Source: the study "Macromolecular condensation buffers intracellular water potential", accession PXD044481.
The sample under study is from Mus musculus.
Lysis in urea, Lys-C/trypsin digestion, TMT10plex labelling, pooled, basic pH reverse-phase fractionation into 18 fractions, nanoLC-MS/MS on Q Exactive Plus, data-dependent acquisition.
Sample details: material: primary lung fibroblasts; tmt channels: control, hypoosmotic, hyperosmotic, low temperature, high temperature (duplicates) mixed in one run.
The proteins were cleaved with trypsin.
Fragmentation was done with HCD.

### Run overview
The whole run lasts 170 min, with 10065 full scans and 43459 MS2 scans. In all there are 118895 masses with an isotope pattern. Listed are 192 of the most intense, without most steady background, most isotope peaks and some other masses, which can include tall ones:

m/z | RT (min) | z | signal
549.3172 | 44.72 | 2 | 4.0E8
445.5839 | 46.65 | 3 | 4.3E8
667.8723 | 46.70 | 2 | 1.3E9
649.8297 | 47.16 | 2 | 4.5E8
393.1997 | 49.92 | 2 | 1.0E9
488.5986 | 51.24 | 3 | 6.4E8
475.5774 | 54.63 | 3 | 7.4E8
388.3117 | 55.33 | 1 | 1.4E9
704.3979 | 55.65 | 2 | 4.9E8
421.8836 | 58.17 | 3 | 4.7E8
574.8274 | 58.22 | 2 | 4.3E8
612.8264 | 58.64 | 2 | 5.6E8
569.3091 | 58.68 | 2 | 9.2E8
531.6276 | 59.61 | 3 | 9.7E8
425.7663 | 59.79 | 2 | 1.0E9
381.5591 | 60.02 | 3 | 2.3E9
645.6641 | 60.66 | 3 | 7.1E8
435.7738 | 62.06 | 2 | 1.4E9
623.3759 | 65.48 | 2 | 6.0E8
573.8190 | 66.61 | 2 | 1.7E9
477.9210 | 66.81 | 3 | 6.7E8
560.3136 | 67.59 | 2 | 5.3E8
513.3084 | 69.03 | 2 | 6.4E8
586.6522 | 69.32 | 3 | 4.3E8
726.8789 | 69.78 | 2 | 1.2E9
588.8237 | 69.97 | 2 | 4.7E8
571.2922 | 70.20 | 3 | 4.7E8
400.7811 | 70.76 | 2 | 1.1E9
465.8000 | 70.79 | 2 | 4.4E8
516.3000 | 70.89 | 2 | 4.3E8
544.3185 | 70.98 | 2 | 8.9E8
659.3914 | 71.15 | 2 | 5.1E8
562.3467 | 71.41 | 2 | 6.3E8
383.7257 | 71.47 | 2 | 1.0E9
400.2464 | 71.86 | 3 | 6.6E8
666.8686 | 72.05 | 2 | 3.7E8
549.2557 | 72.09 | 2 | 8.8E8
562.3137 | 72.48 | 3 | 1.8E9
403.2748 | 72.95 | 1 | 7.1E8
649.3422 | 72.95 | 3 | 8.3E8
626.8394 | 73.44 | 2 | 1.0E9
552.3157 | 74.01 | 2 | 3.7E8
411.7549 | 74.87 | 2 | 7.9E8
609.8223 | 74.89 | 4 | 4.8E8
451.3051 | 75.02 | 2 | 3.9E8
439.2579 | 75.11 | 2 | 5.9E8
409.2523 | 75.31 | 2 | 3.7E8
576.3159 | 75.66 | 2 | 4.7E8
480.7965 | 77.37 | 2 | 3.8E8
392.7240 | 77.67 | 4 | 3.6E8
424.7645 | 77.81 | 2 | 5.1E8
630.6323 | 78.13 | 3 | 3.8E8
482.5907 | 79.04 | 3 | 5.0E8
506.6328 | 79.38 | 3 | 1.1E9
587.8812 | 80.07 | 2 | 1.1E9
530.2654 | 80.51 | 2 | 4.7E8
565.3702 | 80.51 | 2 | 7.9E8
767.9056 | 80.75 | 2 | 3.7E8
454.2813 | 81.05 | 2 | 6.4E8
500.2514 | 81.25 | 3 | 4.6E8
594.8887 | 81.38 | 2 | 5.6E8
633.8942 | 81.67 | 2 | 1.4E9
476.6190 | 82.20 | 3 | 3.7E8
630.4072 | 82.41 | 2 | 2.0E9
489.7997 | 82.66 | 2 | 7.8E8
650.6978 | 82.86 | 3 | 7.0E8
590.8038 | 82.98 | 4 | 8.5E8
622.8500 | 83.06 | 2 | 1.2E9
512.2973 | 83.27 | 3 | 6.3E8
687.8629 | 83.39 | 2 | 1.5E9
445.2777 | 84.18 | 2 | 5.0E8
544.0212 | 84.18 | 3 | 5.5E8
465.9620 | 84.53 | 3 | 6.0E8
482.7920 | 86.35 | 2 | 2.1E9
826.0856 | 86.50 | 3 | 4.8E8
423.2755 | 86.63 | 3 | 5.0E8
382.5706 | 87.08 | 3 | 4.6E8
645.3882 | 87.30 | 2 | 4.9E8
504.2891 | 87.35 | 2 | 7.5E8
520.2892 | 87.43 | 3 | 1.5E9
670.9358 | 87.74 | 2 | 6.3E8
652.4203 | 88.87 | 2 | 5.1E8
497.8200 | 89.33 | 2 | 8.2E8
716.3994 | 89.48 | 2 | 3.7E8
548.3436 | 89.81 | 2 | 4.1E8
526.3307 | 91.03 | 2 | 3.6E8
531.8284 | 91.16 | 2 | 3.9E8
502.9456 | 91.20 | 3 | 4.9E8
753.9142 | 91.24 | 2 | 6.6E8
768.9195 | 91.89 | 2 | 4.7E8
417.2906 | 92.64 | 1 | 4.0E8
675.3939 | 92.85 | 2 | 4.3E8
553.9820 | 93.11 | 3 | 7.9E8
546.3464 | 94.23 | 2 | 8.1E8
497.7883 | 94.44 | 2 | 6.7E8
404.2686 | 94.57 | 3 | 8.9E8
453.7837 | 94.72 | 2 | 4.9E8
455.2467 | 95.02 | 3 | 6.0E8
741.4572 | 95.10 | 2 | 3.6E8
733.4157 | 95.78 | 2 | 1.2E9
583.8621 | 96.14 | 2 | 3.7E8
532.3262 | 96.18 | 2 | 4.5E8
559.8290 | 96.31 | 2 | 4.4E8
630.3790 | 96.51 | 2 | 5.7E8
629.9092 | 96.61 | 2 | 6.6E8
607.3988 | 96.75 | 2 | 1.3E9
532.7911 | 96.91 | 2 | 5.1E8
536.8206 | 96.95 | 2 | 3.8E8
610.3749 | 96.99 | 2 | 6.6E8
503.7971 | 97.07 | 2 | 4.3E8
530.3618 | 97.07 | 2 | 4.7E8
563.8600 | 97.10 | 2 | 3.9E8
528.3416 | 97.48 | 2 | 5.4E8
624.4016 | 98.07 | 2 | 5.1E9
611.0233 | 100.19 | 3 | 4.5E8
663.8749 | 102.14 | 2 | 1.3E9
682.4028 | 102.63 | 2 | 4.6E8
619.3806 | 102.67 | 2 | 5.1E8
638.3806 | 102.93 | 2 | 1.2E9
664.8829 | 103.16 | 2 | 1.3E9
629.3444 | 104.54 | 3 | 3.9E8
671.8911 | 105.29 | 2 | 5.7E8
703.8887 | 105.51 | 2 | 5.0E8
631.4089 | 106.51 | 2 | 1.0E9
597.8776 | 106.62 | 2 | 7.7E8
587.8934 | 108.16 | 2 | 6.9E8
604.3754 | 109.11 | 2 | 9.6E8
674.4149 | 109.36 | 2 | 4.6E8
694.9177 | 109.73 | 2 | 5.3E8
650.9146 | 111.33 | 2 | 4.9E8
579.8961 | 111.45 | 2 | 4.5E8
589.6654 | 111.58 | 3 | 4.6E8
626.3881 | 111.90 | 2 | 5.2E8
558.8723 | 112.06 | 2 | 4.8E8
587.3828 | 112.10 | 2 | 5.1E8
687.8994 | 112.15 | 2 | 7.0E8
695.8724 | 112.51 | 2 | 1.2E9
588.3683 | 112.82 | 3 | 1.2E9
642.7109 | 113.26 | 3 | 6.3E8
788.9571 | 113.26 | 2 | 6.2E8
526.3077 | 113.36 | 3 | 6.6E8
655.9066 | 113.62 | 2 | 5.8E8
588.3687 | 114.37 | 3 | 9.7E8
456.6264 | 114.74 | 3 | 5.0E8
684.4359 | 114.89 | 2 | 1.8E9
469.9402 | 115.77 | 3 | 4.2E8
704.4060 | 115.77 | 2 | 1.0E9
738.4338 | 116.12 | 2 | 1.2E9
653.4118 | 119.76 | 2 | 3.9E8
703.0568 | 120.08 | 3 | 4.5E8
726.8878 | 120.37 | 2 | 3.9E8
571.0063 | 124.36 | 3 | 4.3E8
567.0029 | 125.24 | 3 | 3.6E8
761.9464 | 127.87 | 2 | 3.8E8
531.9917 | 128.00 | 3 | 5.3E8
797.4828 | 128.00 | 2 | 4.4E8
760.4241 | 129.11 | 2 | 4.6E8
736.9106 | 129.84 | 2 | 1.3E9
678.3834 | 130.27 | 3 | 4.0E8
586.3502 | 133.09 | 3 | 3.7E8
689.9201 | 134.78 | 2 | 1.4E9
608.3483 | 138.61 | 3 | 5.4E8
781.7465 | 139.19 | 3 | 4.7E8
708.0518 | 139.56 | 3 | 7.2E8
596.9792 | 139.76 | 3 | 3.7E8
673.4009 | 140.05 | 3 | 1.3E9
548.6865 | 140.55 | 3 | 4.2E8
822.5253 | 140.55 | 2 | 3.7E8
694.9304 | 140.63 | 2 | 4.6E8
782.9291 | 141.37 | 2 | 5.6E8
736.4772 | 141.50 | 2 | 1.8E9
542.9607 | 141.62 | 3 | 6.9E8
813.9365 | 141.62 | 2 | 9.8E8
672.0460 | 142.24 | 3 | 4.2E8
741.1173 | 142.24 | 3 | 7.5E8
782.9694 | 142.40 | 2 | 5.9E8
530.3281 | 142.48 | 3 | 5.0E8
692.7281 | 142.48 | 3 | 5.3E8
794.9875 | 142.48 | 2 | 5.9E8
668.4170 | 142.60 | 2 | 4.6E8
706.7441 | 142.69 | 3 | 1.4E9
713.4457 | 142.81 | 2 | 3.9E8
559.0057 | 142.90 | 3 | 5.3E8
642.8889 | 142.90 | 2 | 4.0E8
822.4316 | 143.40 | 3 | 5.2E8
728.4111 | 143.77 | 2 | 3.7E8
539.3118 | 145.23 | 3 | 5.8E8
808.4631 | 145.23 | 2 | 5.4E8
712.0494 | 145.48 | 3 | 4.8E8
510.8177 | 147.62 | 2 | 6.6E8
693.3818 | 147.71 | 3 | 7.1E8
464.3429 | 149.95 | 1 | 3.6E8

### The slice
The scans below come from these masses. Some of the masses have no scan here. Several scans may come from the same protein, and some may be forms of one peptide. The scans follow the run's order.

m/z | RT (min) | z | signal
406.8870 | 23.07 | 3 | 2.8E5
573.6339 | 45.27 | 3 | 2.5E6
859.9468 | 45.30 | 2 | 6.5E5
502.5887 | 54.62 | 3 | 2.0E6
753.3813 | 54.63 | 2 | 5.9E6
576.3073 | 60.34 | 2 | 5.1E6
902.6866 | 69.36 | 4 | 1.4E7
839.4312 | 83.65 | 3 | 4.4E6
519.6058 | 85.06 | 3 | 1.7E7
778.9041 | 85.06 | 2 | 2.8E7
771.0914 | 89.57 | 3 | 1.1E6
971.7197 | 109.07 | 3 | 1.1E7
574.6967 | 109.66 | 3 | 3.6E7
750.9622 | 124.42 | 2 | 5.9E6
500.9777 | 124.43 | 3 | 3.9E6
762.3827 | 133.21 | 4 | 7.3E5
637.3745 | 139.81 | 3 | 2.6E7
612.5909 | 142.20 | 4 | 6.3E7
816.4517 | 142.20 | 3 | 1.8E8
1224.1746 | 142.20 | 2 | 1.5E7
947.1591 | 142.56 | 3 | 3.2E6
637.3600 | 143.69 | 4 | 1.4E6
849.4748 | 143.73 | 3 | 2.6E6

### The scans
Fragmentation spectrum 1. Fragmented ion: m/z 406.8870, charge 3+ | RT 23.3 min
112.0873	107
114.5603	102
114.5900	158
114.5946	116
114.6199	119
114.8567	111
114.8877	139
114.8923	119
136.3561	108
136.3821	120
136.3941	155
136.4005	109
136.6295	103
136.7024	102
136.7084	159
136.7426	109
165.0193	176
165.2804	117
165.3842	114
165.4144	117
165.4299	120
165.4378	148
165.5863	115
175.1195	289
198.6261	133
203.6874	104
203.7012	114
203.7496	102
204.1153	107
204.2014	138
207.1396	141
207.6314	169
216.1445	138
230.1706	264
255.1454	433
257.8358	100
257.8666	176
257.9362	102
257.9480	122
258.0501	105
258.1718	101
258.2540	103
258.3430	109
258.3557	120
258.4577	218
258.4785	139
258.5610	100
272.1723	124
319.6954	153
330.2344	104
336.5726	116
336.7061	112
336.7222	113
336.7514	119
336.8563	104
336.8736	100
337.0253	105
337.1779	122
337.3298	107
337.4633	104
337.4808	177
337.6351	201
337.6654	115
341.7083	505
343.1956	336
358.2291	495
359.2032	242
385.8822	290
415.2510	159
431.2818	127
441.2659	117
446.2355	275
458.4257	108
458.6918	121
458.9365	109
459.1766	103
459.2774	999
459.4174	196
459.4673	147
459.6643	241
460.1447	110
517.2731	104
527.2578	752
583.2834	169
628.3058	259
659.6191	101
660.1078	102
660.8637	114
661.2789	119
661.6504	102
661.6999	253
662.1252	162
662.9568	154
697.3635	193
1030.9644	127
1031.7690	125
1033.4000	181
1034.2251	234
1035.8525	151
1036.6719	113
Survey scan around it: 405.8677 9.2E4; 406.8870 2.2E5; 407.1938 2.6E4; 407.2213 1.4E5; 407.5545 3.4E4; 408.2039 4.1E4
Ions assigned:
m/z 358.2291: b1+
m/z 255.1454: y2-NH3+
m/z 175.1195: y1+
m/z 446.2355: y4+
m/z 230.1706: intact tag
m/z 359.2032: y3+
m/z 415.2510: b2+
m/z 272.1723: y2+
m/z 112.0873: immonium R-NH3
m/z 517.2731: y5+
m/z 330.2344: a1+
Peptide: (+229.16)-QGTQGASSPR via the M+1 peak
Estimated confidence: 90%
Alternatives: none close

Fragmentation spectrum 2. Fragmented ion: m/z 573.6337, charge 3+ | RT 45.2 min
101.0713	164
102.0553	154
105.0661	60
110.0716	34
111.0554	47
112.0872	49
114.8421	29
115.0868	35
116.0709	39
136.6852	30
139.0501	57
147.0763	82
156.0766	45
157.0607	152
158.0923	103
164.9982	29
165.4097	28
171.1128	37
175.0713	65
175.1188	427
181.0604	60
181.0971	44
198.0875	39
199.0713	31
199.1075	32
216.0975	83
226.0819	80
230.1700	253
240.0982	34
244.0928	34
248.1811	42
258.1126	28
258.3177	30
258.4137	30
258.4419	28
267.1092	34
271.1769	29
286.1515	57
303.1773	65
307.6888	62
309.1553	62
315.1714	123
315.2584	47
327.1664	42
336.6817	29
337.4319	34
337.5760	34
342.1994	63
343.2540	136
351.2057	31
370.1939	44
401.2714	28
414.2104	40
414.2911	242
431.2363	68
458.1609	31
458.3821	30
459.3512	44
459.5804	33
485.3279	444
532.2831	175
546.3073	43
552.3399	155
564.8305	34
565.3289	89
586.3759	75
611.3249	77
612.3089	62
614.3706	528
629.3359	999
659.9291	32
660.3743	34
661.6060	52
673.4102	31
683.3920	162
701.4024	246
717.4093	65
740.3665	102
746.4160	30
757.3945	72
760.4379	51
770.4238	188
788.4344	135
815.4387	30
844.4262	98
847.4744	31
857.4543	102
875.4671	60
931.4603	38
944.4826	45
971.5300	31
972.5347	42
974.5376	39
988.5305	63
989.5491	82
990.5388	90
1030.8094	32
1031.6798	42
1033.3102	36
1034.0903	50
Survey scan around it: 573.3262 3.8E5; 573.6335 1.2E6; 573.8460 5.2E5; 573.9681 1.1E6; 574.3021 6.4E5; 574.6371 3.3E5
Ions assigned:
m/z 629.3359: y5+
m/z 614.3706: b4+
m/z 485.3279: b3+
m/z 175.1188: y1+
m/z 230.1700: intact tag
m/z 701.4024: b5+
m/z 414.2911: b2+
m/z 770.4238: b6-H2O+
m/z 532.2831: y4+
m/z 101.0713: immonium Q
m/z 683.3920: b5-H2O+
m/z 102.0553: immonium E
m/z 157.0607: internal SS-H2O
m/z 343.2540: b1+
m/z 788.4344: b6+
m/z 315.1714: y5++
m/z 158.0923: y1-NH3+
m/z 857.4543: b7-H2O+
m/z 740.3665: y6-NH3+
m/z 844.4262: y7+
m/z 216.0975: internal SQ
m/z 147.0763: internal SS-CO
m/z 611.3249: y5-H2O+
m/z 586.3759: a4+
m/z 757.3945: y6+
m/z 431.2363: y3+
m/z 303.1773: y2+
m/z 175.0713: internal SS
m/z 309.1553: internal QPT-H2O
m/z 612.3089: y5-NH3+
m/z 875.4671: b7+
m/z 286.1515: y2-NH3+
m/z 760.4379: a6+
m/z 112.0872: immonium R-NH3
m/z 315.2584: a1+
m/z 944.4826: b8-H2O+
m/z 181.0971: internal PT-H2O
m/z 370.1939: y6-H2O++
m/z 327.1664: internal QPT
m/z 414.2104: y3-NH3+
m/z 198.0875: internal SQ-H2O
m/z 931.4603: y8+
m/z 171.1128: internal PT-CO
m/z 199.1075: internal PT
m/z 847.4744: a7+
m/z 673.4102: a5+
Peptide: (+229.16)-LAAESSSSQPTQQR
Estimated confidence: 99%
Alternatives: none close

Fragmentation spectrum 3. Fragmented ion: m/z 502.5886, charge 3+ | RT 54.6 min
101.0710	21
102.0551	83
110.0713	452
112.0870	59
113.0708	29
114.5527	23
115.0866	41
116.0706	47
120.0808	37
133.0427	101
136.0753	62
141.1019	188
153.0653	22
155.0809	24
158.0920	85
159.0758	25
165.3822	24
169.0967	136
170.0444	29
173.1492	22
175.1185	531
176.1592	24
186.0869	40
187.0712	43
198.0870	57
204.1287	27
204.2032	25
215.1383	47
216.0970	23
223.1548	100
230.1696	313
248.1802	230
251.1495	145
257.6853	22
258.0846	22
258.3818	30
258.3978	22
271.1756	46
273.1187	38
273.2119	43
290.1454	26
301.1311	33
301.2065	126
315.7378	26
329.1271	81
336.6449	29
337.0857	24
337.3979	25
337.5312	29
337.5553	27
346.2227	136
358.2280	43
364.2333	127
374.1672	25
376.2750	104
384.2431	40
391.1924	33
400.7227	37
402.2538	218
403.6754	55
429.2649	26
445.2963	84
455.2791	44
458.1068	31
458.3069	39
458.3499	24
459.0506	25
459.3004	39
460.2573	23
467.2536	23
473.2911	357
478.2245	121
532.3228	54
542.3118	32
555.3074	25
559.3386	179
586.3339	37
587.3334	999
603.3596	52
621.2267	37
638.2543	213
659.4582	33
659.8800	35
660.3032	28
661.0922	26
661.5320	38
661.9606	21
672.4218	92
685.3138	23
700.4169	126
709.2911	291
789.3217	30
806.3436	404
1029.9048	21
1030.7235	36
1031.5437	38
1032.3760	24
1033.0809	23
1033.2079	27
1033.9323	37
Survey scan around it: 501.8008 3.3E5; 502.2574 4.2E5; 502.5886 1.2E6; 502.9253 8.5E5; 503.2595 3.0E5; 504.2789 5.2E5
Ions assigned:
m/z 587.3334: b4+
m/z 175.1185: y1+
m/z 806.3436: y7+
m/z 473.2911: b3+
m/z 230.1696: intact tag
m/z 709.2911: y6+
m/z 402.2538: b2+
m/z 638.2543: y5+
m/z 141.1019: internal PA-CO
m/z 559.3386: a4+
m/z 169.0967: internal PA
m/z 301.2065: b1+
m/z 700.4169: b5+
m/z 478.2245: y4+
m/z 133.0427: immonium C(cam)
m/z 672.4218: a5+
m/z 158.0920: y1-NH3+
m/z 445.2963: a3+
m/z 329.1271: internal PAC(+57.02)
m/z 112.0870: immonium R-NH3
m/z 403.6754: y7++
m/z 455.2791: b3-H2O+
m/z 273.2119: a1+
m/z 384.2431: b2-H2O+
m/z 186.0869: internal AN
m/z 273.1187: y2-NH3+
m/z 621.2267: y5-NH3+
m/z 391.1924: y3+
m/z 789.3217: y7-NH3+
m/z 290.1454: y2+
m/z 374.1672: y3-NH3+
Peptide: (+229.16)-ATANLPAC(+57.02)STDR
Estimated confidence: 99%
Alternatives: none close

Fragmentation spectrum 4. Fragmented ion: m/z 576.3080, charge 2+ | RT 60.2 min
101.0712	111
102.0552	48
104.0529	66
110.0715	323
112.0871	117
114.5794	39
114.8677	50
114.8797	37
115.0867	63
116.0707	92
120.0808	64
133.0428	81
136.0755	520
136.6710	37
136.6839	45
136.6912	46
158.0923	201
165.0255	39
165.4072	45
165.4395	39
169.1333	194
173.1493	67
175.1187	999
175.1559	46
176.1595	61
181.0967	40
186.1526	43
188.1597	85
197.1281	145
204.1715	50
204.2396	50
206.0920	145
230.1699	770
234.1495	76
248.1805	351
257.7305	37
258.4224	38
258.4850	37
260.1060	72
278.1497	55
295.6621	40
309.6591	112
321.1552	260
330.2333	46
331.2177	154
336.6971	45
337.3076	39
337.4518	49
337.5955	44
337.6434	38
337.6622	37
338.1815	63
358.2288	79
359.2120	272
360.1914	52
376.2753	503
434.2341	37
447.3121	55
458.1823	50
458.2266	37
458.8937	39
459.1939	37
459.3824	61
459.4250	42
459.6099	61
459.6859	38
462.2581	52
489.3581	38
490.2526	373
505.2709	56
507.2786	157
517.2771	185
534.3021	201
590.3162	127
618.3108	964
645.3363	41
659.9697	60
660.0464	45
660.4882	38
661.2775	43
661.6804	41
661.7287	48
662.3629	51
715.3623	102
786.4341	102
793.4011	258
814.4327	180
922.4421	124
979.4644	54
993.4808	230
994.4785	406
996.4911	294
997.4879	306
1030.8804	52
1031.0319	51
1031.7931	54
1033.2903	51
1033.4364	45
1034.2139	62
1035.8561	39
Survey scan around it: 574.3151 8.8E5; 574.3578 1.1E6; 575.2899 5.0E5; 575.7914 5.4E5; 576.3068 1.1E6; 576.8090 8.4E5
Ions assigned:
m/z 175.1187: y1+
m/z 618.3108: b3+
m/z 230.1699: intact tag
m/z 136.0755: immonium Y
m/z 490.2526: b2+
m/z 359.2120: b1+
m/z 321.1552: y2-NH3+
m/z 793.4011: y6+
m/z 158.0923: y1-NH3+
m/z 534.3021: y4+
m/z 169.1333: internal PV-CO
m/z 517.2771: y4-NH3+
m/z 814.4327: b5+
m/z 331.2177: a1+
m/z 197.1281: internal PV
m/z 590.3162: a3+
m/z 112.0871: immonium R-NH3
m/z 101.0712: immonium Q
m/z 786.4341: a5+
m/z 715.3623: b4+
m/z 260.1060: internal MQ
m/z 104.0529: immonium M
m/z 338.1815: y2+
m/z 360.1914: internal PVY
m/z 462.2581: a2+
m/z 662.3629: y5+
m/z 102.0552: immonium E
m/z 645.3363: y5-NH3+
Peptide: (+229.16)-EMQPVYR
Estimated confidence: 99%
Alternatives: none close

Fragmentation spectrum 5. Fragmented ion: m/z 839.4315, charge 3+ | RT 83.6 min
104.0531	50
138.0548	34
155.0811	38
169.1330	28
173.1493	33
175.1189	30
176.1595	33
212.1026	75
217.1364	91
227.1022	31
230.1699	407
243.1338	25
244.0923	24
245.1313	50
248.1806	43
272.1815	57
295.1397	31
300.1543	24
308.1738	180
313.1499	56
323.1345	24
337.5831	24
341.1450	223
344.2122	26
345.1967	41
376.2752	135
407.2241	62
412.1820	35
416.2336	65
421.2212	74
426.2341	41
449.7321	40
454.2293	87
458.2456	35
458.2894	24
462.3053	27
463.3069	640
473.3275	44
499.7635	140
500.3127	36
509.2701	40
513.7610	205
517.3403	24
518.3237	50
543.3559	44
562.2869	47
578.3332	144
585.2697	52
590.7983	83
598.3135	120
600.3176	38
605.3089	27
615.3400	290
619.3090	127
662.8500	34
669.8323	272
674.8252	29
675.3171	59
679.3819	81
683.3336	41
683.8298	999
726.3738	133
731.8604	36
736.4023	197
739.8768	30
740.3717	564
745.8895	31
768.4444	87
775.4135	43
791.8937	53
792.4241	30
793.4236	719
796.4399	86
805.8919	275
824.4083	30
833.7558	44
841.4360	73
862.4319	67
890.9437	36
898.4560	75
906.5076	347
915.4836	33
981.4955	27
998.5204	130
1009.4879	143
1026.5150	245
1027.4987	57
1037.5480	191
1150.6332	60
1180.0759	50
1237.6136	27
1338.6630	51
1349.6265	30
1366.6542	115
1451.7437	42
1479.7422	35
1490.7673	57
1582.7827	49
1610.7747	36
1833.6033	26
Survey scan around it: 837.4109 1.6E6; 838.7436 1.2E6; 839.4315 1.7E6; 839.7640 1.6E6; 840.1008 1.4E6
Ions assigned:
m/z 683.8298: b11++
m/z 793.4236: y6+
m/z 463.3069: y2+
m/z 740.3717: b12++
m/z 230.1699: intact tag
m/z 906.5076: y7+
m/z 615.3400: b3+
m/z 805.8919: b13++
m/z 1026.5150: b7+
m/z 341.1450: internal PGGE
m/z 513.7610: b7++
m/z 736.4023: y5+
m/z 1037.5480: y8+
m/z 308.1738: b3++
m/z 578.3332: y3+
m/z 1009.4879: b7-NH3+
m/z 376.2752: y1+
m/z 998.5204: a7+
m/z 619.3090: b10++
m/z 598.3135: b3-NH3+
m/z 1366.6542: b11+
m/z 217.1364: internal LM-CO
m/z 454.2293: internal PGGEL
m/z 590.7983: b9++
m/z 679.3819: y4+
m/z 212.1026: internal PGG
m/z 898.4560: b6+
m/z 421.2212: b5++
m/z 841.4360: b5+
m/z 862.4319: b14++
m/z 1150.6332: y9+
m/z 675.3171: b11-NH3++
m/z 1027.4987: b18++
m/z 1490.7673: y13+
m/z 585.2697: internal PGGELM
m/z 1338.6630: a11+
m/z 245.1313: internal LM
m/z 104.0531: immonium M
m/z 1582.7827: a13+
m/z 562.2869: b8++
m/z 833.7558: p-NH3+++
m/z 775.4135: y6-H2O+
m/z 1451.7437: a12+
m/z 449.7321: b6++
m/z 155.0811: internal PG
m/z 731.8604: b12-NH3++
m/z 1610.7747: b13+
m/z 890.9437: b15++
m/z 500.3127: b2+
m/z 412.1820: internal PEGQ
m/z 1479.7422: b12+
m/z 227.1022: internal PE
m/z 745.8895: y13++
m/z 824.4083: b5-NH3+
m/z 1349.6265: b11-NH3+
m/z 674.8252: b11-H2O++
m/z 1237.6136: b10+
m/z 344.2122: b1+
m/z 243.1338: internal EL
m/z 244.0923: internal GGE
m/z 300.1543: internal GEL
Peptide: (+229.16)-NRDPEGQPGGELMLGGTDSK(+229.16)
Estimated confidence: 99%
Alternatives: none close

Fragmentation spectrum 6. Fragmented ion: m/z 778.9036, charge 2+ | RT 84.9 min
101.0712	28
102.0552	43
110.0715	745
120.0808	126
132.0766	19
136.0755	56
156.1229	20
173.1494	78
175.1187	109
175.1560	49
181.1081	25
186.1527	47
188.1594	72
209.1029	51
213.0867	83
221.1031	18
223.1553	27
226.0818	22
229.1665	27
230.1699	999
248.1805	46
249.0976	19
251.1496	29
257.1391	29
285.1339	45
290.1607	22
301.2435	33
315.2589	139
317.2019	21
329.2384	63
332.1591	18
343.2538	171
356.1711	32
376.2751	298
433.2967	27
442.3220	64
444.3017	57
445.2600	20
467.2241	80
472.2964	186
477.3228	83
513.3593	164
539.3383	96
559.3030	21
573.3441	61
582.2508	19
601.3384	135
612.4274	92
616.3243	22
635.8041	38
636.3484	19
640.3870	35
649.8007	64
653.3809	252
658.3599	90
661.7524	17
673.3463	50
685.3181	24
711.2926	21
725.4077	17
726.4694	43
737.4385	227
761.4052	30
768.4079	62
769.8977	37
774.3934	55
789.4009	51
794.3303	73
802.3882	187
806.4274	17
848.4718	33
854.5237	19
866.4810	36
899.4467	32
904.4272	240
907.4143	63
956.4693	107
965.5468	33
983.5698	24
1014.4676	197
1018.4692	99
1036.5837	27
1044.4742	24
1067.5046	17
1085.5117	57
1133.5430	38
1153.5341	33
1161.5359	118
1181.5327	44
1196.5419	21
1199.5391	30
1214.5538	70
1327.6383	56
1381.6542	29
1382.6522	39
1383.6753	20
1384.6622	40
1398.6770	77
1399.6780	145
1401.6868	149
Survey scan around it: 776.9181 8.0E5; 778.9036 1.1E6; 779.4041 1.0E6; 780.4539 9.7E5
Ions assigned:
m/z 230.1699: intact tag
m/z 376.2751: y1+
m/z 653.3809: y3+
m/z 904.4272: b6+
m/z 472.2964: b2+
m/z 343.2538: b1+
m/z 315.2589: a1+
m/z 601.3384: b3+
m/z 956.4693: y6+
m/z 1018.4692: b7+
m/z 539.3383: y2+
m/z 658.3599: b4+
m/z 1214.5538: y8+
m/z 768.4079: y4+
m/z 573.3441: a3+
m/z 1085.5117: y7+
m/z 444.3017: a2+
m/z 136.0755: immonium Y
m/z 789.4009: b5+
m/z 1181.5327: b8+
m/z 102.0552: immonium E
m/z 769.8977: p-H2O++
m/z 1153.5341: a8+
m/z 899.4467: y5+
m/z 761.4052: a5+
m/z 1196.5419: y8-H2O+
m/z 636.3484: y3-NH3+
m/z 1067.5046: y7-H2O+
Peptide: (+229.16)-LEEGMDNYK(+229.16)
Estimated confidence: 99%
Alternatives: none close

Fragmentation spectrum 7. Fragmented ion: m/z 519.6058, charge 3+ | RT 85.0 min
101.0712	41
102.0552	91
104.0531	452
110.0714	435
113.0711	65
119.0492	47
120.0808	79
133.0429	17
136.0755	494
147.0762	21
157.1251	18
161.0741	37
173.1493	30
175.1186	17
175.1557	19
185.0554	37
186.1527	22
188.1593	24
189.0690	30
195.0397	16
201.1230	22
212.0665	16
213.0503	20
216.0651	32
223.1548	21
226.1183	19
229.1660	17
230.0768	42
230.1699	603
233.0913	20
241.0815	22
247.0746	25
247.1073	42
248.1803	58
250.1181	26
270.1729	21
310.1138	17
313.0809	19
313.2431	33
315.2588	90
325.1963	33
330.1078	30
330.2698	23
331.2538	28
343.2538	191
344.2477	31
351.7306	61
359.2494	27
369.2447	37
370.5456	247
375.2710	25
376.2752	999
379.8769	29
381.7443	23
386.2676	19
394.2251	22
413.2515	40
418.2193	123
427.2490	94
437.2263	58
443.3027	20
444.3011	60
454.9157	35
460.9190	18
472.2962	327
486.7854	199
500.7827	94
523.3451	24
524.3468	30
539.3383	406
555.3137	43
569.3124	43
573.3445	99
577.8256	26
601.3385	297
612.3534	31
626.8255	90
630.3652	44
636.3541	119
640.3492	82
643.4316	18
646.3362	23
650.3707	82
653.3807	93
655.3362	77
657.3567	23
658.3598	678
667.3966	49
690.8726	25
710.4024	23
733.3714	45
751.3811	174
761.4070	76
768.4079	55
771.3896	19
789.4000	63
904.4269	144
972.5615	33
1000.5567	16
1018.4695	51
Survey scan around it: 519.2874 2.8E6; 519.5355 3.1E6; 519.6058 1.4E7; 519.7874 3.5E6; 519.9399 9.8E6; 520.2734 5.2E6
The same neutral mass as scan 6, at another charge and at about the same time. Shared peaks include scan 6's b4+, b5+, b6+, b7+, y1+, y2+, y3+ and y4+.
Ions assigned:
m/z 376.2752: y1+
m/z 658.3598: b4+
m/z 230.1699: intact tag
m/z 136.0755: immonium Y
m/z 104.0531: immonium M
m/z 539.3383: y2+
m/z 472.2962: b2+
m/z 601.3385: b3+
m/z 343.2538: b1+
m/z 751.3811: y4-NH3+
m/z 904.4269: b6+
m/z 636.3541: y3-NH3+
m/z 573.3445: a3+
m/z 653.3807: y3+
m/z 102.0552: immonium E
m/z 315.2588: a1+
m/z 640.3492: b4-H2O+
m/z 761.4070: a5+
m/z 789.4000: b5+
m/z 444.3011: a2+
m/z 768.4079: y4+
m/z 1018.4695: b7+
m/z 630.3652: a4+
m/z 230.0768: internal DN
m/z 161.0741: internal GM-CO
m/z 189.0690: internal GM
m/z 359.2494: y1-NH3+
m/z 247.0746: internal MD
m/z 270.1729: y2++
m/z 771.3896: b5-H2O+
Peptide: (+229.16)-LEEGMDNYK(+229.16)
Estimated confidence: 99%
Alternatives: none close

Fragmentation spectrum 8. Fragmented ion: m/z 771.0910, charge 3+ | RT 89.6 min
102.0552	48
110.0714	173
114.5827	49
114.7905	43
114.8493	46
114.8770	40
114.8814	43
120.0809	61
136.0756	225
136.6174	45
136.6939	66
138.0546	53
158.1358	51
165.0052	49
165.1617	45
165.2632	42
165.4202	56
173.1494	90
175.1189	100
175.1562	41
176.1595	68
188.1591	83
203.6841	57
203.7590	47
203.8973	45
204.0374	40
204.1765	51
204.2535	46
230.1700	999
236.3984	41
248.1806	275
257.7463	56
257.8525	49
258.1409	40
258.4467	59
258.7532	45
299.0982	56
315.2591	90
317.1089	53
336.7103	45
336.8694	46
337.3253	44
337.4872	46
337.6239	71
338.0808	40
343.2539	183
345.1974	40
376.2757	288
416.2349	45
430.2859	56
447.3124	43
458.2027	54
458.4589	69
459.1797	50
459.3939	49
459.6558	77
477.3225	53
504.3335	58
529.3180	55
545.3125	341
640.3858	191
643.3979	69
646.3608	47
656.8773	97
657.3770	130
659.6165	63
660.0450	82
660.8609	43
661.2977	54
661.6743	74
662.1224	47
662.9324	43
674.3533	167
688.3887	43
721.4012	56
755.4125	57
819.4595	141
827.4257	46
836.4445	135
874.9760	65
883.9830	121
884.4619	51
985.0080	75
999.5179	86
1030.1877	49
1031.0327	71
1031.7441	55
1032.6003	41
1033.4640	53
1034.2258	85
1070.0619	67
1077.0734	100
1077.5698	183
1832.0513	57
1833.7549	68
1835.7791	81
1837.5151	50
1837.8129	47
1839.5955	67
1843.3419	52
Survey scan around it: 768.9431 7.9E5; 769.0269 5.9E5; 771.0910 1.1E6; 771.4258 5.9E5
Ions assigned:
m/z 230.1700: intact tag
m/z 545.3125: b3+
m/z 376.2757: y1+
m/z 136.0756: immonium Y
m/z 640.3858: y3+
m/z 343.2539: b1+
m/z 674.3533: b4+
m/z 819.4595: y10++
m/z 836.4445: b11++
m/z 657.3770: y7++ 13C
m/z 883.9830: y11++
m/z 656.8773: y7++
m/z 315.2591: a1+
m/z 999.5179: b7+
m/z 985.0080: y13++
m/z 874.9760: y11-H2O++
m/z 755.4125: y4+
m/z 430.2859: b2+
m/z 721.4012: y8++
m/z 477.3225: y2+
m/z 884.4619: y5+
m/z 102.0552: immonium E
m/z 646.3608: a4+
Peptide: (+229.16)-LSDEPVEAK(+229.16)EDYTK(+229.16)
Estimated confidence: 99%
Alternatives: none close

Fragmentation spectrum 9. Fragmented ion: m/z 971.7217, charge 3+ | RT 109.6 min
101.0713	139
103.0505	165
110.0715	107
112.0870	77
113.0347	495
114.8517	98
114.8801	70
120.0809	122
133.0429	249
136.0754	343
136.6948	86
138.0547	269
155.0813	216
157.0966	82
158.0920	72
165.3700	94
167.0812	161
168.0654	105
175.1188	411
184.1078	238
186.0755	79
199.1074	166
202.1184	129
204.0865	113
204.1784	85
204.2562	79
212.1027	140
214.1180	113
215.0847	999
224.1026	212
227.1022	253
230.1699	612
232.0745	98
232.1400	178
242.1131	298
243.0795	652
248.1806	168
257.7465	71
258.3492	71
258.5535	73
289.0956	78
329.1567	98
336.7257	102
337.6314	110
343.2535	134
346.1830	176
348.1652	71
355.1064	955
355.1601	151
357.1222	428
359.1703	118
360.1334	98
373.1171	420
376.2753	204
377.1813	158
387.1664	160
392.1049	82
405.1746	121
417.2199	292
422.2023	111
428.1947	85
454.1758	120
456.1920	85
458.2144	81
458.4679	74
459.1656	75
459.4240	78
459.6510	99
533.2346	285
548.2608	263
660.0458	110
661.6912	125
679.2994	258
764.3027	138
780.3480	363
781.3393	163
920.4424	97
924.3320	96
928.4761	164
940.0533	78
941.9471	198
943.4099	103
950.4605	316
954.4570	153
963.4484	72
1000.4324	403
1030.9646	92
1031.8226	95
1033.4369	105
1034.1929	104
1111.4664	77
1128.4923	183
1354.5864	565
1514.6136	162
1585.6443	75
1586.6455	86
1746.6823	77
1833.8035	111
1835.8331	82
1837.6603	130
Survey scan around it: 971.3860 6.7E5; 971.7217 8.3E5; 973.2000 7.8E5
Ions assigned: none made
Peptide: no confident match

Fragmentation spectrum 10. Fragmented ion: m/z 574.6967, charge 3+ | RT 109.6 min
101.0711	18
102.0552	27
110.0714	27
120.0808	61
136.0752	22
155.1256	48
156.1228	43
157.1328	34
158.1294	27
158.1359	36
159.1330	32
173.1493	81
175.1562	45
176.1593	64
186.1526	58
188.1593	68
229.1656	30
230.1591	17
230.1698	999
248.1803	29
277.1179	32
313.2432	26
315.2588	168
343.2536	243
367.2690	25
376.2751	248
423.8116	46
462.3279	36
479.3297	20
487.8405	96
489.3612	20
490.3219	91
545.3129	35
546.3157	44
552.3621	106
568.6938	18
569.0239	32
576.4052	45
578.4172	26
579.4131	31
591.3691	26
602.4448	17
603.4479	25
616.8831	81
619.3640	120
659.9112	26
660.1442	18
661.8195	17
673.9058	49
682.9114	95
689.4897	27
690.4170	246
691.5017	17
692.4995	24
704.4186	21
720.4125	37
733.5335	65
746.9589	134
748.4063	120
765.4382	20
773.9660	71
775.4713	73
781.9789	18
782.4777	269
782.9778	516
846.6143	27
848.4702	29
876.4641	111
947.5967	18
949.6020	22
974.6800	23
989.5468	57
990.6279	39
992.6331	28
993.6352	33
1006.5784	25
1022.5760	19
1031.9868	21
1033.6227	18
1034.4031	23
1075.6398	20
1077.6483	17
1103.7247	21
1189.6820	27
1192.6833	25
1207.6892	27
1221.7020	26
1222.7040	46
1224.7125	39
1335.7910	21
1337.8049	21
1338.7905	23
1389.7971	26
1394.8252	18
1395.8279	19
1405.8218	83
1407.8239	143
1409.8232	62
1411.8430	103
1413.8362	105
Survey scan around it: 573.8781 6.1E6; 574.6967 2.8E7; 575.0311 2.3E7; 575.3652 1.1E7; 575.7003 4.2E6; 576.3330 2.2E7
Ions assigned:
m/z 230.1698: intact tag
m/z 376.2751: y1+
m/z 690.4170: y7++
m/z 343.2536: b1+
m/z 315.2588: a1+
m/z 748.4063: b4+
m/z 619.3640: b3+
m/z 876.4641: b5+
m/z 552.3621: y5++
m/z 487.8405: y4++
m/z 490.3219: b2+
m/z 616.8831: y6++
m/z 733.5335: y2+
m/z 120.0808: immonium F
m/z 989.5468: b6+
m/z 673.9058: b7++
m/z 423.8116: y3++
m/z 720.4125: a4+
m/z 462.3279: a2+
m/z 569.0239: p-NH3+++
m/z 848.4702: a5+
m/z 102.0552: immonium E
m/z 846.6143: y3+
m/z 591.3691: a3+
m/z 367.2690: y2++
m/z 974.6800: y4+
m/z 1103.7247: y5+
m/z 479.3297: y4-NH3++
m/z 101.0711: immonium Q
m/z 568.6938: p-H2O+++
Peptide: (+229.16)-LFEEQLK(+229.16)K(+229.16)
Estimated confidence: 99%
Alternatives: none close

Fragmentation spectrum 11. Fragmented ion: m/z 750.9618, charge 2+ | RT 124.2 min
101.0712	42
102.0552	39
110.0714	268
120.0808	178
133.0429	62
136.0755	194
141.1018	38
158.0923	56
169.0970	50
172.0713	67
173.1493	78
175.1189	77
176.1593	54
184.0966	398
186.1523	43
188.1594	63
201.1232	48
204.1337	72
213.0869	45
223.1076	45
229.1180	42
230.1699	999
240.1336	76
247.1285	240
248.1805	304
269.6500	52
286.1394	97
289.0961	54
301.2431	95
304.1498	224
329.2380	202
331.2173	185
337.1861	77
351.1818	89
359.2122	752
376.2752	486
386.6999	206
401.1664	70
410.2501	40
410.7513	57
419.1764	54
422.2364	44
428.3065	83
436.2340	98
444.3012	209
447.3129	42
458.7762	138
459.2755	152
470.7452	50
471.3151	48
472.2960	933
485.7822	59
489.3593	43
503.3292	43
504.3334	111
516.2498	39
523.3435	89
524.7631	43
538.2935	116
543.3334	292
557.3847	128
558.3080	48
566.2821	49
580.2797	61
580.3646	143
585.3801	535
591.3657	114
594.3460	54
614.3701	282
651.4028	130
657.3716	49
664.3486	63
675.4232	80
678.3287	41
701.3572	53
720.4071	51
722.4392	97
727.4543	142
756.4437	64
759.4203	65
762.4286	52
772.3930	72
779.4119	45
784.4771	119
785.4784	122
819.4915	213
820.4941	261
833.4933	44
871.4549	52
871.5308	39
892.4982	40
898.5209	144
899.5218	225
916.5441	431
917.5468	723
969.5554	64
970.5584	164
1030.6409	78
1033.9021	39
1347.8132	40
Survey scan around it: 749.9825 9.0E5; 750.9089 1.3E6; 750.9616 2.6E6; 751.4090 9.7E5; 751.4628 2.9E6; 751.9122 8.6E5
Ions assigned:
m/z 230.1699: intact tag
m/z 472.2960: b2+
m/z 359.2122: b1+
m/z 585.3801: b3+
m/z 376.2752: y1+
m/z 916.5441: y7+
m/z 899.5218: y7-NH3+
m/z 819.4915: y6+
m/z 444.3012: a2+
m/z 331.2173: a1+
m/z 120.0808: immonium F
m/z 459.2755: y7++ 13C
m/z 580.3646: y3+
m/z 458.7762: y7++
m/z 651.4028: y4+
m/z 557.3847: a3+
m/z 722.4392: y5+
m/z 523.3435: y2+
m/z 337.1861: internal PPAA
m/z 240.1336: internal PAA
m/z 410.2501: y6++
m/z 102.0552: immonium E
Peptide: (+229.16)-ELLPPAAGFK(+229.16)
Estimated confidence: 99%
Alternatives: none close

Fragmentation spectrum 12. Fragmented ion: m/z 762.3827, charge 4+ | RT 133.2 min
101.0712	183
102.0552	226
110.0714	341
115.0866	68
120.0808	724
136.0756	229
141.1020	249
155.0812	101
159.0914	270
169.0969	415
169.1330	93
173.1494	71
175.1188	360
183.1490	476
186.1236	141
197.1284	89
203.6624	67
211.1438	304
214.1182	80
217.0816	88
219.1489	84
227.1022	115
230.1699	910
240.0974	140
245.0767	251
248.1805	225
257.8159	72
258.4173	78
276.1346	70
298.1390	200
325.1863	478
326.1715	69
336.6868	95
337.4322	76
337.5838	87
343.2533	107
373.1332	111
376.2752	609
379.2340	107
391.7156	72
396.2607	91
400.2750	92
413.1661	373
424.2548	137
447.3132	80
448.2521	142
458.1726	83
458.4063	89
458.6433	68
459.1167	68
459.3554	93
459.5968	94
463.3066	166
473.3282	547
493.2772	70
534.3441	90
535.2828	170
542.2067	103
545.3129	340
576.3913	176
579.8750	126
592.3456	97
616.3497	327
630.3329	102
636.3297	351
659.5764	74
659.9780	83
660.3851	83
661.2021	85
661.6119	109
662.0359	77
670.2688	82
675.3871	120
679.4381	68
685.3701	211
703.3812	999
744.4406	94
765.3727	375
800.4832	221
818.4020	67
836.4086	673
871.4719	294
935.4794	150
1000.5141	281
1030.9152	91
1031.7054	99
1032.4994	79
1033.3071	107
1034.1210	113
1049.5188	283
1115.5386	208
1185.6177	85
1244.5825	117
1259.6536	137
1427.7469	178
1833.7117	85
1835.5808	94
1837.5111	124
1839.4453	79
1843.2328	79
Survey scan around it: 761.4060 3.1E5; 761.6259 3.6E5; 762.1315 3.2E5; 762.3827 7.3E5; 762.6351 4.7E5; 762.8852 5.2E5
Ions assigned:
m/z 703.3812: b5+
m/z 230.1699: intact tag
m/z 120.0808: immonium F
m/z 836.4086: y8+
m/z 325.1863: internal PLN
m/z 765.3727: y7+
m/z 413.1661: internal PAED
m/z 175.1188: y1+
m/z 636.3297: y6+
m/z 545.3129: b3+
m/z 616.3497: b4+
m/z 871.4719: b7+
m/z 1049.5188: y10+
m/z 1000.5141: b8+
m/z 102.0552: immonium E
m/z 685.3701: b5-H2O+
m/z 1115.5386: b9+
m/z 298.1390: internal PAE
m/z 101.0712: immonium Q
m/z 1427.7469: y14+
m/z 535.2828: y5+
m/z 935.4794: y9+
m/z 448.2521: y4+
m/z 424.2548: internal PLNV
m/z 1259.6536: y12+
m/z 675.3871: a5+
m/z 1244.5825: b10+
m/z 373.1332: internal DEQ
m/z 379.2340: internal PAPL
m/z 343.2533: b1+
m/z 542.2067: internal PAEDE
m/z 630.3329: y12++
m/z 592.3456: internal PAPLNV
m/z 670.2688: internal PAEDEQ
m/z 1032.4994: y10-NH3+
m/z 493.2772: internal PAPLN
m/z 818.4020: y8-H2O+
Peptide: (+229.16)-LSDASPAEDEQFVPAPLNVAETSSSVR via the M+1 peak
Estimated confidence: 80%
Alternatives: (+229.16)-LSDASPAEDEQ(+0.98)FVPAPLNVAETSSSVR (confidence 20%)
The extra dalton could be deamidation or an isotope peak.

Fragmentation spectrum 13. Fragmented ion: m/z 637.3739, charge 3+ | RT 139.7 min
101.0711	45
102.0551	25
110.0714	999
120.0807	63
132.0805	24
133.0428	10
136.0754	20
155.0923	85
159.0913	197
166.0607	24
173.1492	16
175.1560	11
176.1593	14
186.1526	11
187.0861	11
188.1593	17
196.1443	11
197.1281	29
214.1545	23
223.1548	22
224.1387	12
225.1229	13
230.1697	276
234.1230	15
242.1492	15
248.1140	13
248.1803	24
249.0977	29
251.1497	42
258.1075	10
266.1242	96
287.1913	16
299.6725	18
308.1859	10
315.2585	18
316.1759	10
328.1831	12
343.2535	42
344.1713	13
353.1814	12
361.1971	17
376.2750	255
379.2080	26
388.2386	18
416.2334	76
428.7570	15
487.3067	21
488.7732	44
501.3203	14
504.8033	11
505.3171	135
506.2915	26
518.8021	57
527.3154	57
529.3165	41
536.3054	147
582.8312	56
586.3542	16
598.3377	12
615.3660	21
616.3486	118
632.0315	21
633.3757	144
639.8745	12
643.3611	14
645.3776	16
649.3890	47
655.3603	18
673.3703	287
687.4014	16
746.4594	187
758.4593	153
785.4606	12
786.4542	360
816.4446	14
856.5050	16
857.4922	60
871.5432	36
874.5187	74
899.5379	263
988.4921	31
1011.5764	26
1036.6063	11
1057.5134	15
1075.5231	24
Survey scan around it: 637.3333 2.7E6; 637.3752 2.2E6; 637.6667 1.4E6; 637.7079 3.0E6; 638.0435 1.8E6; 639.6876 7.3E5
Ions assigned:
m/z 110.0714: immonium H
m/z 786.4542: b6+
m/z 673.3703: b5+
m/z 230.1697: intact tag
m/z 899.5379: b7+
m/z 376.2750: y1+
m/z 746.4594: y4+
m/z 758.4593: a6+
m/z 633.3757: y3+
m/z 505.3171: y2+
m/z 616.3486: b4+
m/z 266.1242: internal HQ
m/z 416.2334: b2+
m/z 874.5187: y5+
m/z 857.4922: y5-NH3+
m/z 518.8021: b8++
m/z 582.8312: b9++
m/z 101.0711: immonium Q
m/z 251.1497: internal LH
m/z 529.3165: b3+
m/z 871.5432: a7+
m/z 379.2080: internal LHQ
m/z 506.2915: y6++
m/z 1011.5764: y6+
m/z 102.0551: immonium E
m/z 214.1545: internal QL-CO
m/z 223.1548: internal LH-CO
m/z 487.3067: y2-H2O+
m/z 615.3660: y3-H2O+
m/z 388.2386: a2+
m/z 655.3603: b5-H2O+
m/z 645.3776: a5+
m/z 287.1913: b1+
m/z 856.5050: y5-H2O+
m/z 428.7570: y5-H2O++
m/z 242.1492: internal QL
m/z 501.3203: a3+
m/z 598.3377: b4-H2O+
m/z 1036.6063: b8+
m/z 308.1859: y3-H2O++
m/z 258.1075: internal QE
Peptide: (+229.16)-GELSGLLHQLQEK(+229.16)
Estimated confidence: 99%
Alternatives: none close

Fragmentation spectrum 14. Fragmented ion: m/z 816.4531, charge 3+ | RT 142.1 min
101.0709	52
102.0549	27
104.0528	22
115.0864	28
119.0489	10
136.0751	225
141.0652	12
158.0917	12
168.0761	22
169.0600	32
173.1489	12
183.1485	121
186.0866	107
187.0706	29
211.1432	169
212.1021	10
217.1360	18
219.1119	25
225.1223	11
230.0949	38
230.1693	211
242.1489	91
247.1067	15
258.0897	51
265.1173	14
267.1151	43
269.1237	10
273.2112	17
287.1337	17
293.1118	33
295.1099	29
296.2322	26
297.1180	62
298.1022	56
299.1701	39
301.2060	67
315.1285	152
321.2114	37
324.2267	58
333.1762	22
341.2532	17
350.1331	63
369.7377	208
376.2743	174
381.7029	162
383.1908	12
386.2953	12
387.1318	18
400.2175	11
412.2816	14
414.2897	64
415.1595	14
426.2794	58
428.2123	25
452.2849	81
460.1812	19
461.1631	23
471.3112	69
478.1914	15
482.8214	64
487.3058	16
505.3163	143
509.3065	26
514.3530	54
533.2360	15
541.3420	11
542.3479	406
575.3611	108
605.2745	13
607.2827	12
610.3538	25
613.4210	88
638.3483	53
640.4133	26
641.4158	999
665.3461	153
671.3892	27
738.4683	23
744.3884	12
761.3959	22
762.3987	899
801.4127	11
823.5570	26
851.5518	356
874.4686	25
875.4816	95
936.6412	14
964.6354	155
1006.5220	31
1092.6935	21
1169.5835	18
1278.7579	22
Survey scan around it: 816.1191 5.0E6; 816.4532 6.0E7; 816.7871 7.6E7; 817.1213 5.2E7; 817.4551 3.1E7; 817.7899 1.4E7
Ions assigned:
m/z 641.4158: b5+
m/z 762.3987: y4+
m/z 542.3479: b4+
m/z 851.5518: b7+
m/z 136.0751: immonium Y
m/z 230.1693: intact tag
m/z 376.2743: y1+
m/z 211.1432: internal PL
m/z 381.7029: y4++
m/z 964.6354: b8+
m/z 665.3461: y3+
m/z 315.1285: internal QGE
m/z 505.3163: y2+
m/z 183.1485: internal PL-CO
m/z 186.0866: internal QG
m/z 875.4816: y5+
m/z 242.1489: internal IQ
m/z 613.4210: a5+
m/z 452.2849: internal PLIQ
m/z 471.3112: b3+
m/z 301.2060: b1+
m/z 414.2897: b2+
m/z 350.1331: internal GEY
m/z 297.1180: internal QGE-H2O
m/z 324.2267: internal PLI
m/z 514.3530: a4+
m/z 638.3483: internal PLIQGE
m/z 101.0709: immonium Q
m/z 258.0897: internal PC(+57.02)
m/z 267.1151: internal YM-CO
m/z 299.1701: internal IQG
m/z 230.0949: internal PC(+57.02)-CO
m/z 293.1118: internal EY
m/z 169.0600: internal GE-H2O
m/z 1006.5220: y6+
m/z 295.1099: internal YM
m/z 187.0706: internal GE
m/z 102.0549: immonium E
m/z 509.3065: internal PLIQG
m/z 823.5570: a7+
m/z 428.2123: internal IQGE
m/z 738.4683: b6+
m/z 104.0528: immonium M
m/z 333.1762: y3++
m/z 1278.7579: b11+
m/z 1092.6935: b9+
m/z 387.1318: internal PC(+57.02)E
m/z 1169.5835: y7+
m/z 273.2112: a1+
m/z 487.3058: y2-H2O+
m/z 478.1914: internal QGEY
m/z 936.6412: a8+
m/z 265.1173: internal EY-CO
m/z 158.0917: internal QG-CO
m/z 386.2953: a2+
m/z 744.3884: y4-H2O+
Peptide: (+229.16)-AIGAVPLIQGEYMIPC(+57.02)EK(+229.16)
Estimated confidence: 99%
Alternatives: none close

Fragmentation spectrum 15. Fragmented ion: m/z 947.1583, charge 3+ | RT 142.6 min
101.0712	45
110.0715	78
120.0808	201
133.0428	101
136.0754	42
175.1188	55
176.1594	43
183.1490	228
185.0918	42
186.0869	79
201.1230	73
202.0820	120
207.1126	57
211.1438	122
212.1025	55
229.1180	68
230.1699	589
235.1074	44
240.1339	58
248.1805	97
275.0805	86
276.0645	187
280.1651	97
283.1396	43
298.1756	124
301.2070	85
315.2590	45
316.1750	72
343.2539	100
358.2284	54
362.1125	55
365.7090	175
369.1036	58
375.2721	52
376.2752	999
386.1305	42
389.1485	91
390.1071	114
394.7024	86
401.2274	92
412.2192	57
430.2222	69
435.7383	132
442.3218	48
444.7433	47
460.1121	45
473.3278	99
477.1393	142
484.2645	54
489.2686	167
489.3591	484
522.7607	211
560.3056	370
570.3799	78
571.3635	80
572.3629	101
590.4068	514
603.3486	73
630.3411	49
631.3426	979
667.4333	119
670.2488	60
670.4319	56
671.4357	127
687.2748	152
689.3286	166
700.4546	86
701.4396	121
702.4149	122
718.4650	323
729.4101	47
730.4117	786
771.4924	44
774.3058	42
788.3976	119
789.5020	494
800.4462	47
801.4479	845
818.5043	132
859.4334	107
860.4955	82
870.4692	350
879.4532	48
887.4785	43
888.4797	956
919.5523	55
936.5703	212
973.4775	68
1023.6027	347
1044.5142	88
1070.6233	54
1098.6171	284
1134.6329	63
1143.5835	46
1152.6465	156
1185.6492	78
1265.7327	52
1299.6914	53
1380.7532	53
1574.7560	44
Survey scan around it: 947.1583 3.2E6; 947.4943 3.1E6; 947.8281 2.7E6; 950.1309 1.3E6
Ions assigned:
m/z 376.2752: y1+
m/z 631.3426: b5+
m/z 888.4797: b8+
m/z 801.4479: b7+
m/z 730.4117: b6+
m/z 230.1699: intact tag
m/z 590.4068: y3+
m/z 789.5020: y5+
m/z 489.3591: y2+
m/z 560.3056: b4+
m/z 870.4692: b8-H2O+
m/z 1023.6027: y7+
m/z 718.4650: y4+
m/z 1098.6171: b10+
m/z 183.1490: internal PI-CO
m/z 936.5703: y6+
m/z 120.0808: immonium F
m/z 276.0645: internal C(+57.02)D
m/z 489.2686: b3+
m/z 1152.6465: y8+
m/z 687.2748: internal PISNC(+57.02)D
m/z 477.1393: internal SNC(+57.02)D
m/z 298.1756: internal SPI
m/z 211.1438: internal PI
m/z 702.4149: a6+
m/z 701.4396: y4-NH3+
m/z 202.0820: internal SN
m/z 390.1071: internal NC(+57.02)D
m/z 133.0428: immonium C(cam)
m/z 280.1651: internal SPI-H2O
m/z 389.1485: internal C(+57.02)DL
m/z 275.0805: internal NC(+57.02)
m/z 700.4546: y4-H2O+
m/z 301.2070: b1+
m/z 1185.6492: b11+
m/z 603.3486: a5+
m/z 201.1230: internal IS
m/z 229.1180: internal DL
m/z 1134.6329: y8-H2O+
m/z 412.2192: internal PISN
m/z 207.1126: internal SF-CO
m/z 919.5523: y6-NH3+
m/z 362.1125: internal SNC(+57.02)
m/z 358.2284: b2+
m/z 1070.6233: a10+
m/z 1299.6914: b12+
m/z 1380.7532: y10+
m/z 1265.7327: y9+
m/z 101.0712: immonium Q
m/z 771.4924: y5-H2O+
m/z 235.1074: internal SF
m/z 1574.7560: b14+
m/z 185.0918: internal SP
Peptide: (+229.16)-AGMAAVASPISNC(+57.02)DLESFAQTLK(+229.16)
Estimated confidence: 99%
Alternatives: none close

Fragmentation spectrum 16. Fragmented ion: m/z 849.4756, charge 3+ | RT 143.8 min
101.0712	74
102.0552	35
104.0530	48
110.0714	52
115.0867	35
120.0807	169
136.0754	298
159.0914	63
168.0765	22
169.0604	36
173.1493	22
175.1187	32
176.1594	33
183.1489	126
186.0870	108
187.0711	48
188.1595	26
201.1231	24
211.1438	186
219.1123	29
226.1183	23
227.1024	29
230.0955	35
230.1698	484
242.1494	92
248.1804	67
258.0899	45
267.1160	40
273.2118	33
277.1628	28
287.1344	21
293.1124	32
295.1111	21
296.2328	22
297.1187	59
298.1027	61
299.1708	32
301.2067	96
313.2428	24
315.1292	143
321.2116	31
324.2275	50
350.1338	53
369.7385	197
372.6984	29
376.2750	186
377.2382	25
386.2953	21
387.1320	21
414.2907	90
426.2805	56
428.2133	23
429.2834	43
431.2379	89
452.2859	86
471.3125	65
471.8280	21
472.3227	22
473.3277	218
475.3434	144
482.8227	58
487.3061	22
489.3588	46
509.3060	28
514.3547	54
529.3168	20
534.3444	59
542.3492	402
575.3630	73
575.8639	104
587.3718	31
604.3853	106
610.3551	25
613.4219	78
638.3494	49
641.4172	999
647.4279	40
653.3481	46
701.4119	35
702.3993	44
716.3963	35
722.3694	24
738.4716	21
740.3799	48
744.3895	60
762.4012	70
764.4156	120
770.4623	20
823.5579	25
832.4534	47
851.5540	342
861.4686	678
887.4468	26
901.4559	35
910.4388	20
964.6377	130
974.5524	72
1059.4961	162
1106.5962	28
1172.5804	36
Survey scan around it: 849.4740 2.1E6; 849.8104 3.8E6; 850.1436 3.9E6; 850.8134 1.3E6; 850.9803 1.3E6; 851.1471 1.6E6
Relative to scan 14, this peptide measures about 99.07 Da heavier. The peaks in common include that scan's b1+, b2+, b3+, b4+, b5+, b6+, b7+ and b8+. Shifted by that mass, divided by the ion's charge: that scan's y1+ to 475.3434 (y2+ here), y2+ to 604.3853 (y3+ here), y3+ to 764.4156 (y4+ here), y4+ to 861.4686 (y5+ here), y4++ to 431.2379 (y5++ here).
Ions assigned:
m/z 641.4172: b5+
m/z 861.4686: y5+
m/z 230.1698: intact tag
m/z 542.3492: b4+
m/z 851.5540: b7+
m/z 136.0754: immonium Y
m/z 211.1438: internal PL
m/z 475.3434: y2+
m/z 315.1292: internal QGE
m/z 964.6377: b8+
m/z 183.1489: internal PL-CO
m/z 764.4156: y4+
m/z 186.0870: internal QG
m/z 604.3853: y3+
m/z 301.2067: b1+
m/z 242.1494: internal IQ
m/z 414.2907: b2+
m/z 431.2379: y5++
m/z 452.2859: internal PLIQ
m/z 613.4219: a5+
m/z 101.0712: immonium Q
m/z 974.5524: y6+
m/z 471.3125: b3+
m/z 744.3895: internal PC(+57.02)EK(+229.16)
m/z 297.1187: internal QGE-H2O
m/z 514.3547: a4+
m/z 350.1338: internal GEY
m/z 324.2275: internal PLI
m/z 638.3494: internal PLIQGE
m/z 187.0711: internal GE
m/z 104.0530: immonium M
m/z 258.0899: internal PC(+57.02)
m/z 267.1160: internal YM-CO
m/z 169.0604: internal GE-H2O
m/z 102.0552: immonium E
m/z 230.0955: internal PC(+57.02)-CO
m/z 273.2118: a1+
m/z 299.1708: internal IQG
m/z 293.1124: internal EY
m/z 509.3060: internal PLIQG
m/z 823.5579: a7+
m/z 428.2133: internal IQGE
m/z 487.3061: internal EK(+229.16)
m/z 295.1111: internal YM
m/z 386.2953: a2+
m/z 738.4716: b6+
m/z 387.1320: internal PC(+57.02)E
Peptide: (+229.16)-AIGAVPLIQGEYMIPC(+57.02)EK(+229.16)V
Estimated confidence: 99%
Alternatives: none close

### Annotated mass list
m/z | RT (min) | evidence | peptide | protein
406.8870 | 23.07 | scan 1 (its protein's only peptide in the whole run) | (+229.16)-QGTQGASSPR via the M+1 peak | Dtna (rests on one peptide)
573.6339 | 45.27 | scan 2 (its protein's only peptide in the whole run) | (+229.16)-LAAESSSSQPTQQR | Dtna (rests on one peptide)
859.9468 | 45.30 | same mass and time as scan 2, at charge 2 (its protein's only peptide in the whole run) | (+229.16)-LAAESSSSQPTQQR | Dtna (rests on one peptide)
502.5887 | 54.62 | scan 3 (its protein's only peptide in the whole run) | (+229.16)-ATANLPAC(+57.02)STDR | Ubac1 (rests on one peptide)
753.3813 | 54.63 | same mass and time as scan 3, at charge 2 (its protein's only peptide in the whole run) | (+229.16)-ATANLPAC(+57.02)STDR | Ubac1 (rests on one peptide)
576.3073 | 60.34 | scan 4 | (+229.16)-EMQPVYR | Xxylt1
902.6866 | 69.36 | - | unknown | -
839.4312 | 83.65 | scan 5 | (+229.16)-NRDPEGQPGGELMLGGTDSK(+229.16) | Ctsd
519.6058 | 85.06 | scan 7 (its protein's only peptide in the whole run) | (+229.16)-LEEGMDNYK(+229.16) | Gsto1 (rests on one peptide)
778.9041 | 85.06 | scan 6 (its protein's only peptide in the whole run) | (+229.16)-LEEGMDNYK(+229.16) | Gsto1 (rests on one peptide)
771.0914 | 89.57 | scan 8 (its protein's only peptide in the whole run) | (+229.16)-LSDEPVEAK(+229.16)EDYTK(+229.16) | Rnaseh2b (rests on one peptide)
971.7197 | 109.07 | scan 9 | unknown | -
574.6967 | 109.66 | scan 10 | (+229.16)-LFEEQLK(+229.16)K(+229.16) | Ptpn23
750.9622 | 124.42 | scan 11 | (+229.16)-ELLPPAAGFK(+229.16) | Xxylt1
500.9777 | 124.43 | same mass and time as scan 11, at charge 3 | (+229.16)-ELLPPAAGFK(+229.16) | Xxylt1
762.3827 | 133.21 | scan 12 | (+229.16)-LSDASPAEDEQFVPAPLNVAETSSSVR via the M+1 peak (uncertain) | Ktn1
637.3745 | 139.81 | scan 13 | (+229.16)-GELSGLLHQLQEK(+229.16) | Ktn1
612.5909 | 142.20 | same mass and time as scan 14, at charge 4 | (+229.16)-AIGAVPLIQGEYMIPC(+57.02)EK(+229.16) | Ctsd
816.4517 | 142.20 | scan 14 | (+229.16)-AIGAVPLIQGEYMIPC(+57.02)EK(+229.16) | Ctsd
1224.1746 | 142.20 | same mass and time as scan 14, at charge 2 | (+229.16)-AIGAVPLIQGEYMIPC(+57.02)EK(+229.16) | Ctsd
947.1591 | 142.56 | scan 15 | (+229.16)-AGMAAVASPISNC(+57.02)DLESFAQTLK(+229.16) | Slc27a4
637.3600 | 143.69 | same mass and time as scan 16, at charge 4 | (+229.16)-AIGAVPLIQGEYMIPC(+57.02)EK(+229.16)V | Ctsd
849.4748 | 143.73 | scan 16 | (+229.16)-AIGAVPLIQGEYMIPC(+57.02)EK(+229.16)V | Ctsd

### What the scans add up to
- Scans 1 and 2: 2 peptides of Dystrobrevin alpha (Dtna, Q9D2N4). These scans cover residues 441-454 and 557-566 of its 746 residues.
- Scans 4 and 11: 2 peptides of Xyloside xylosyltransferase 1 (Xxylt1, Q3U4G3). These scans cover residues 156-165 and 255-261 of its 392 residues.
- Scans 5, 14 and 16: 3 peptides of Cathepsin D (Ctsd, P18242). These scans cover residues 232-251 and 312-330 of its 410 residues.
- Scans 12 and 13: 2 peptides of Kinectin (Ktn1, Q61595). These scans cover residues 86-112 and 328-340 of its 1327 residues.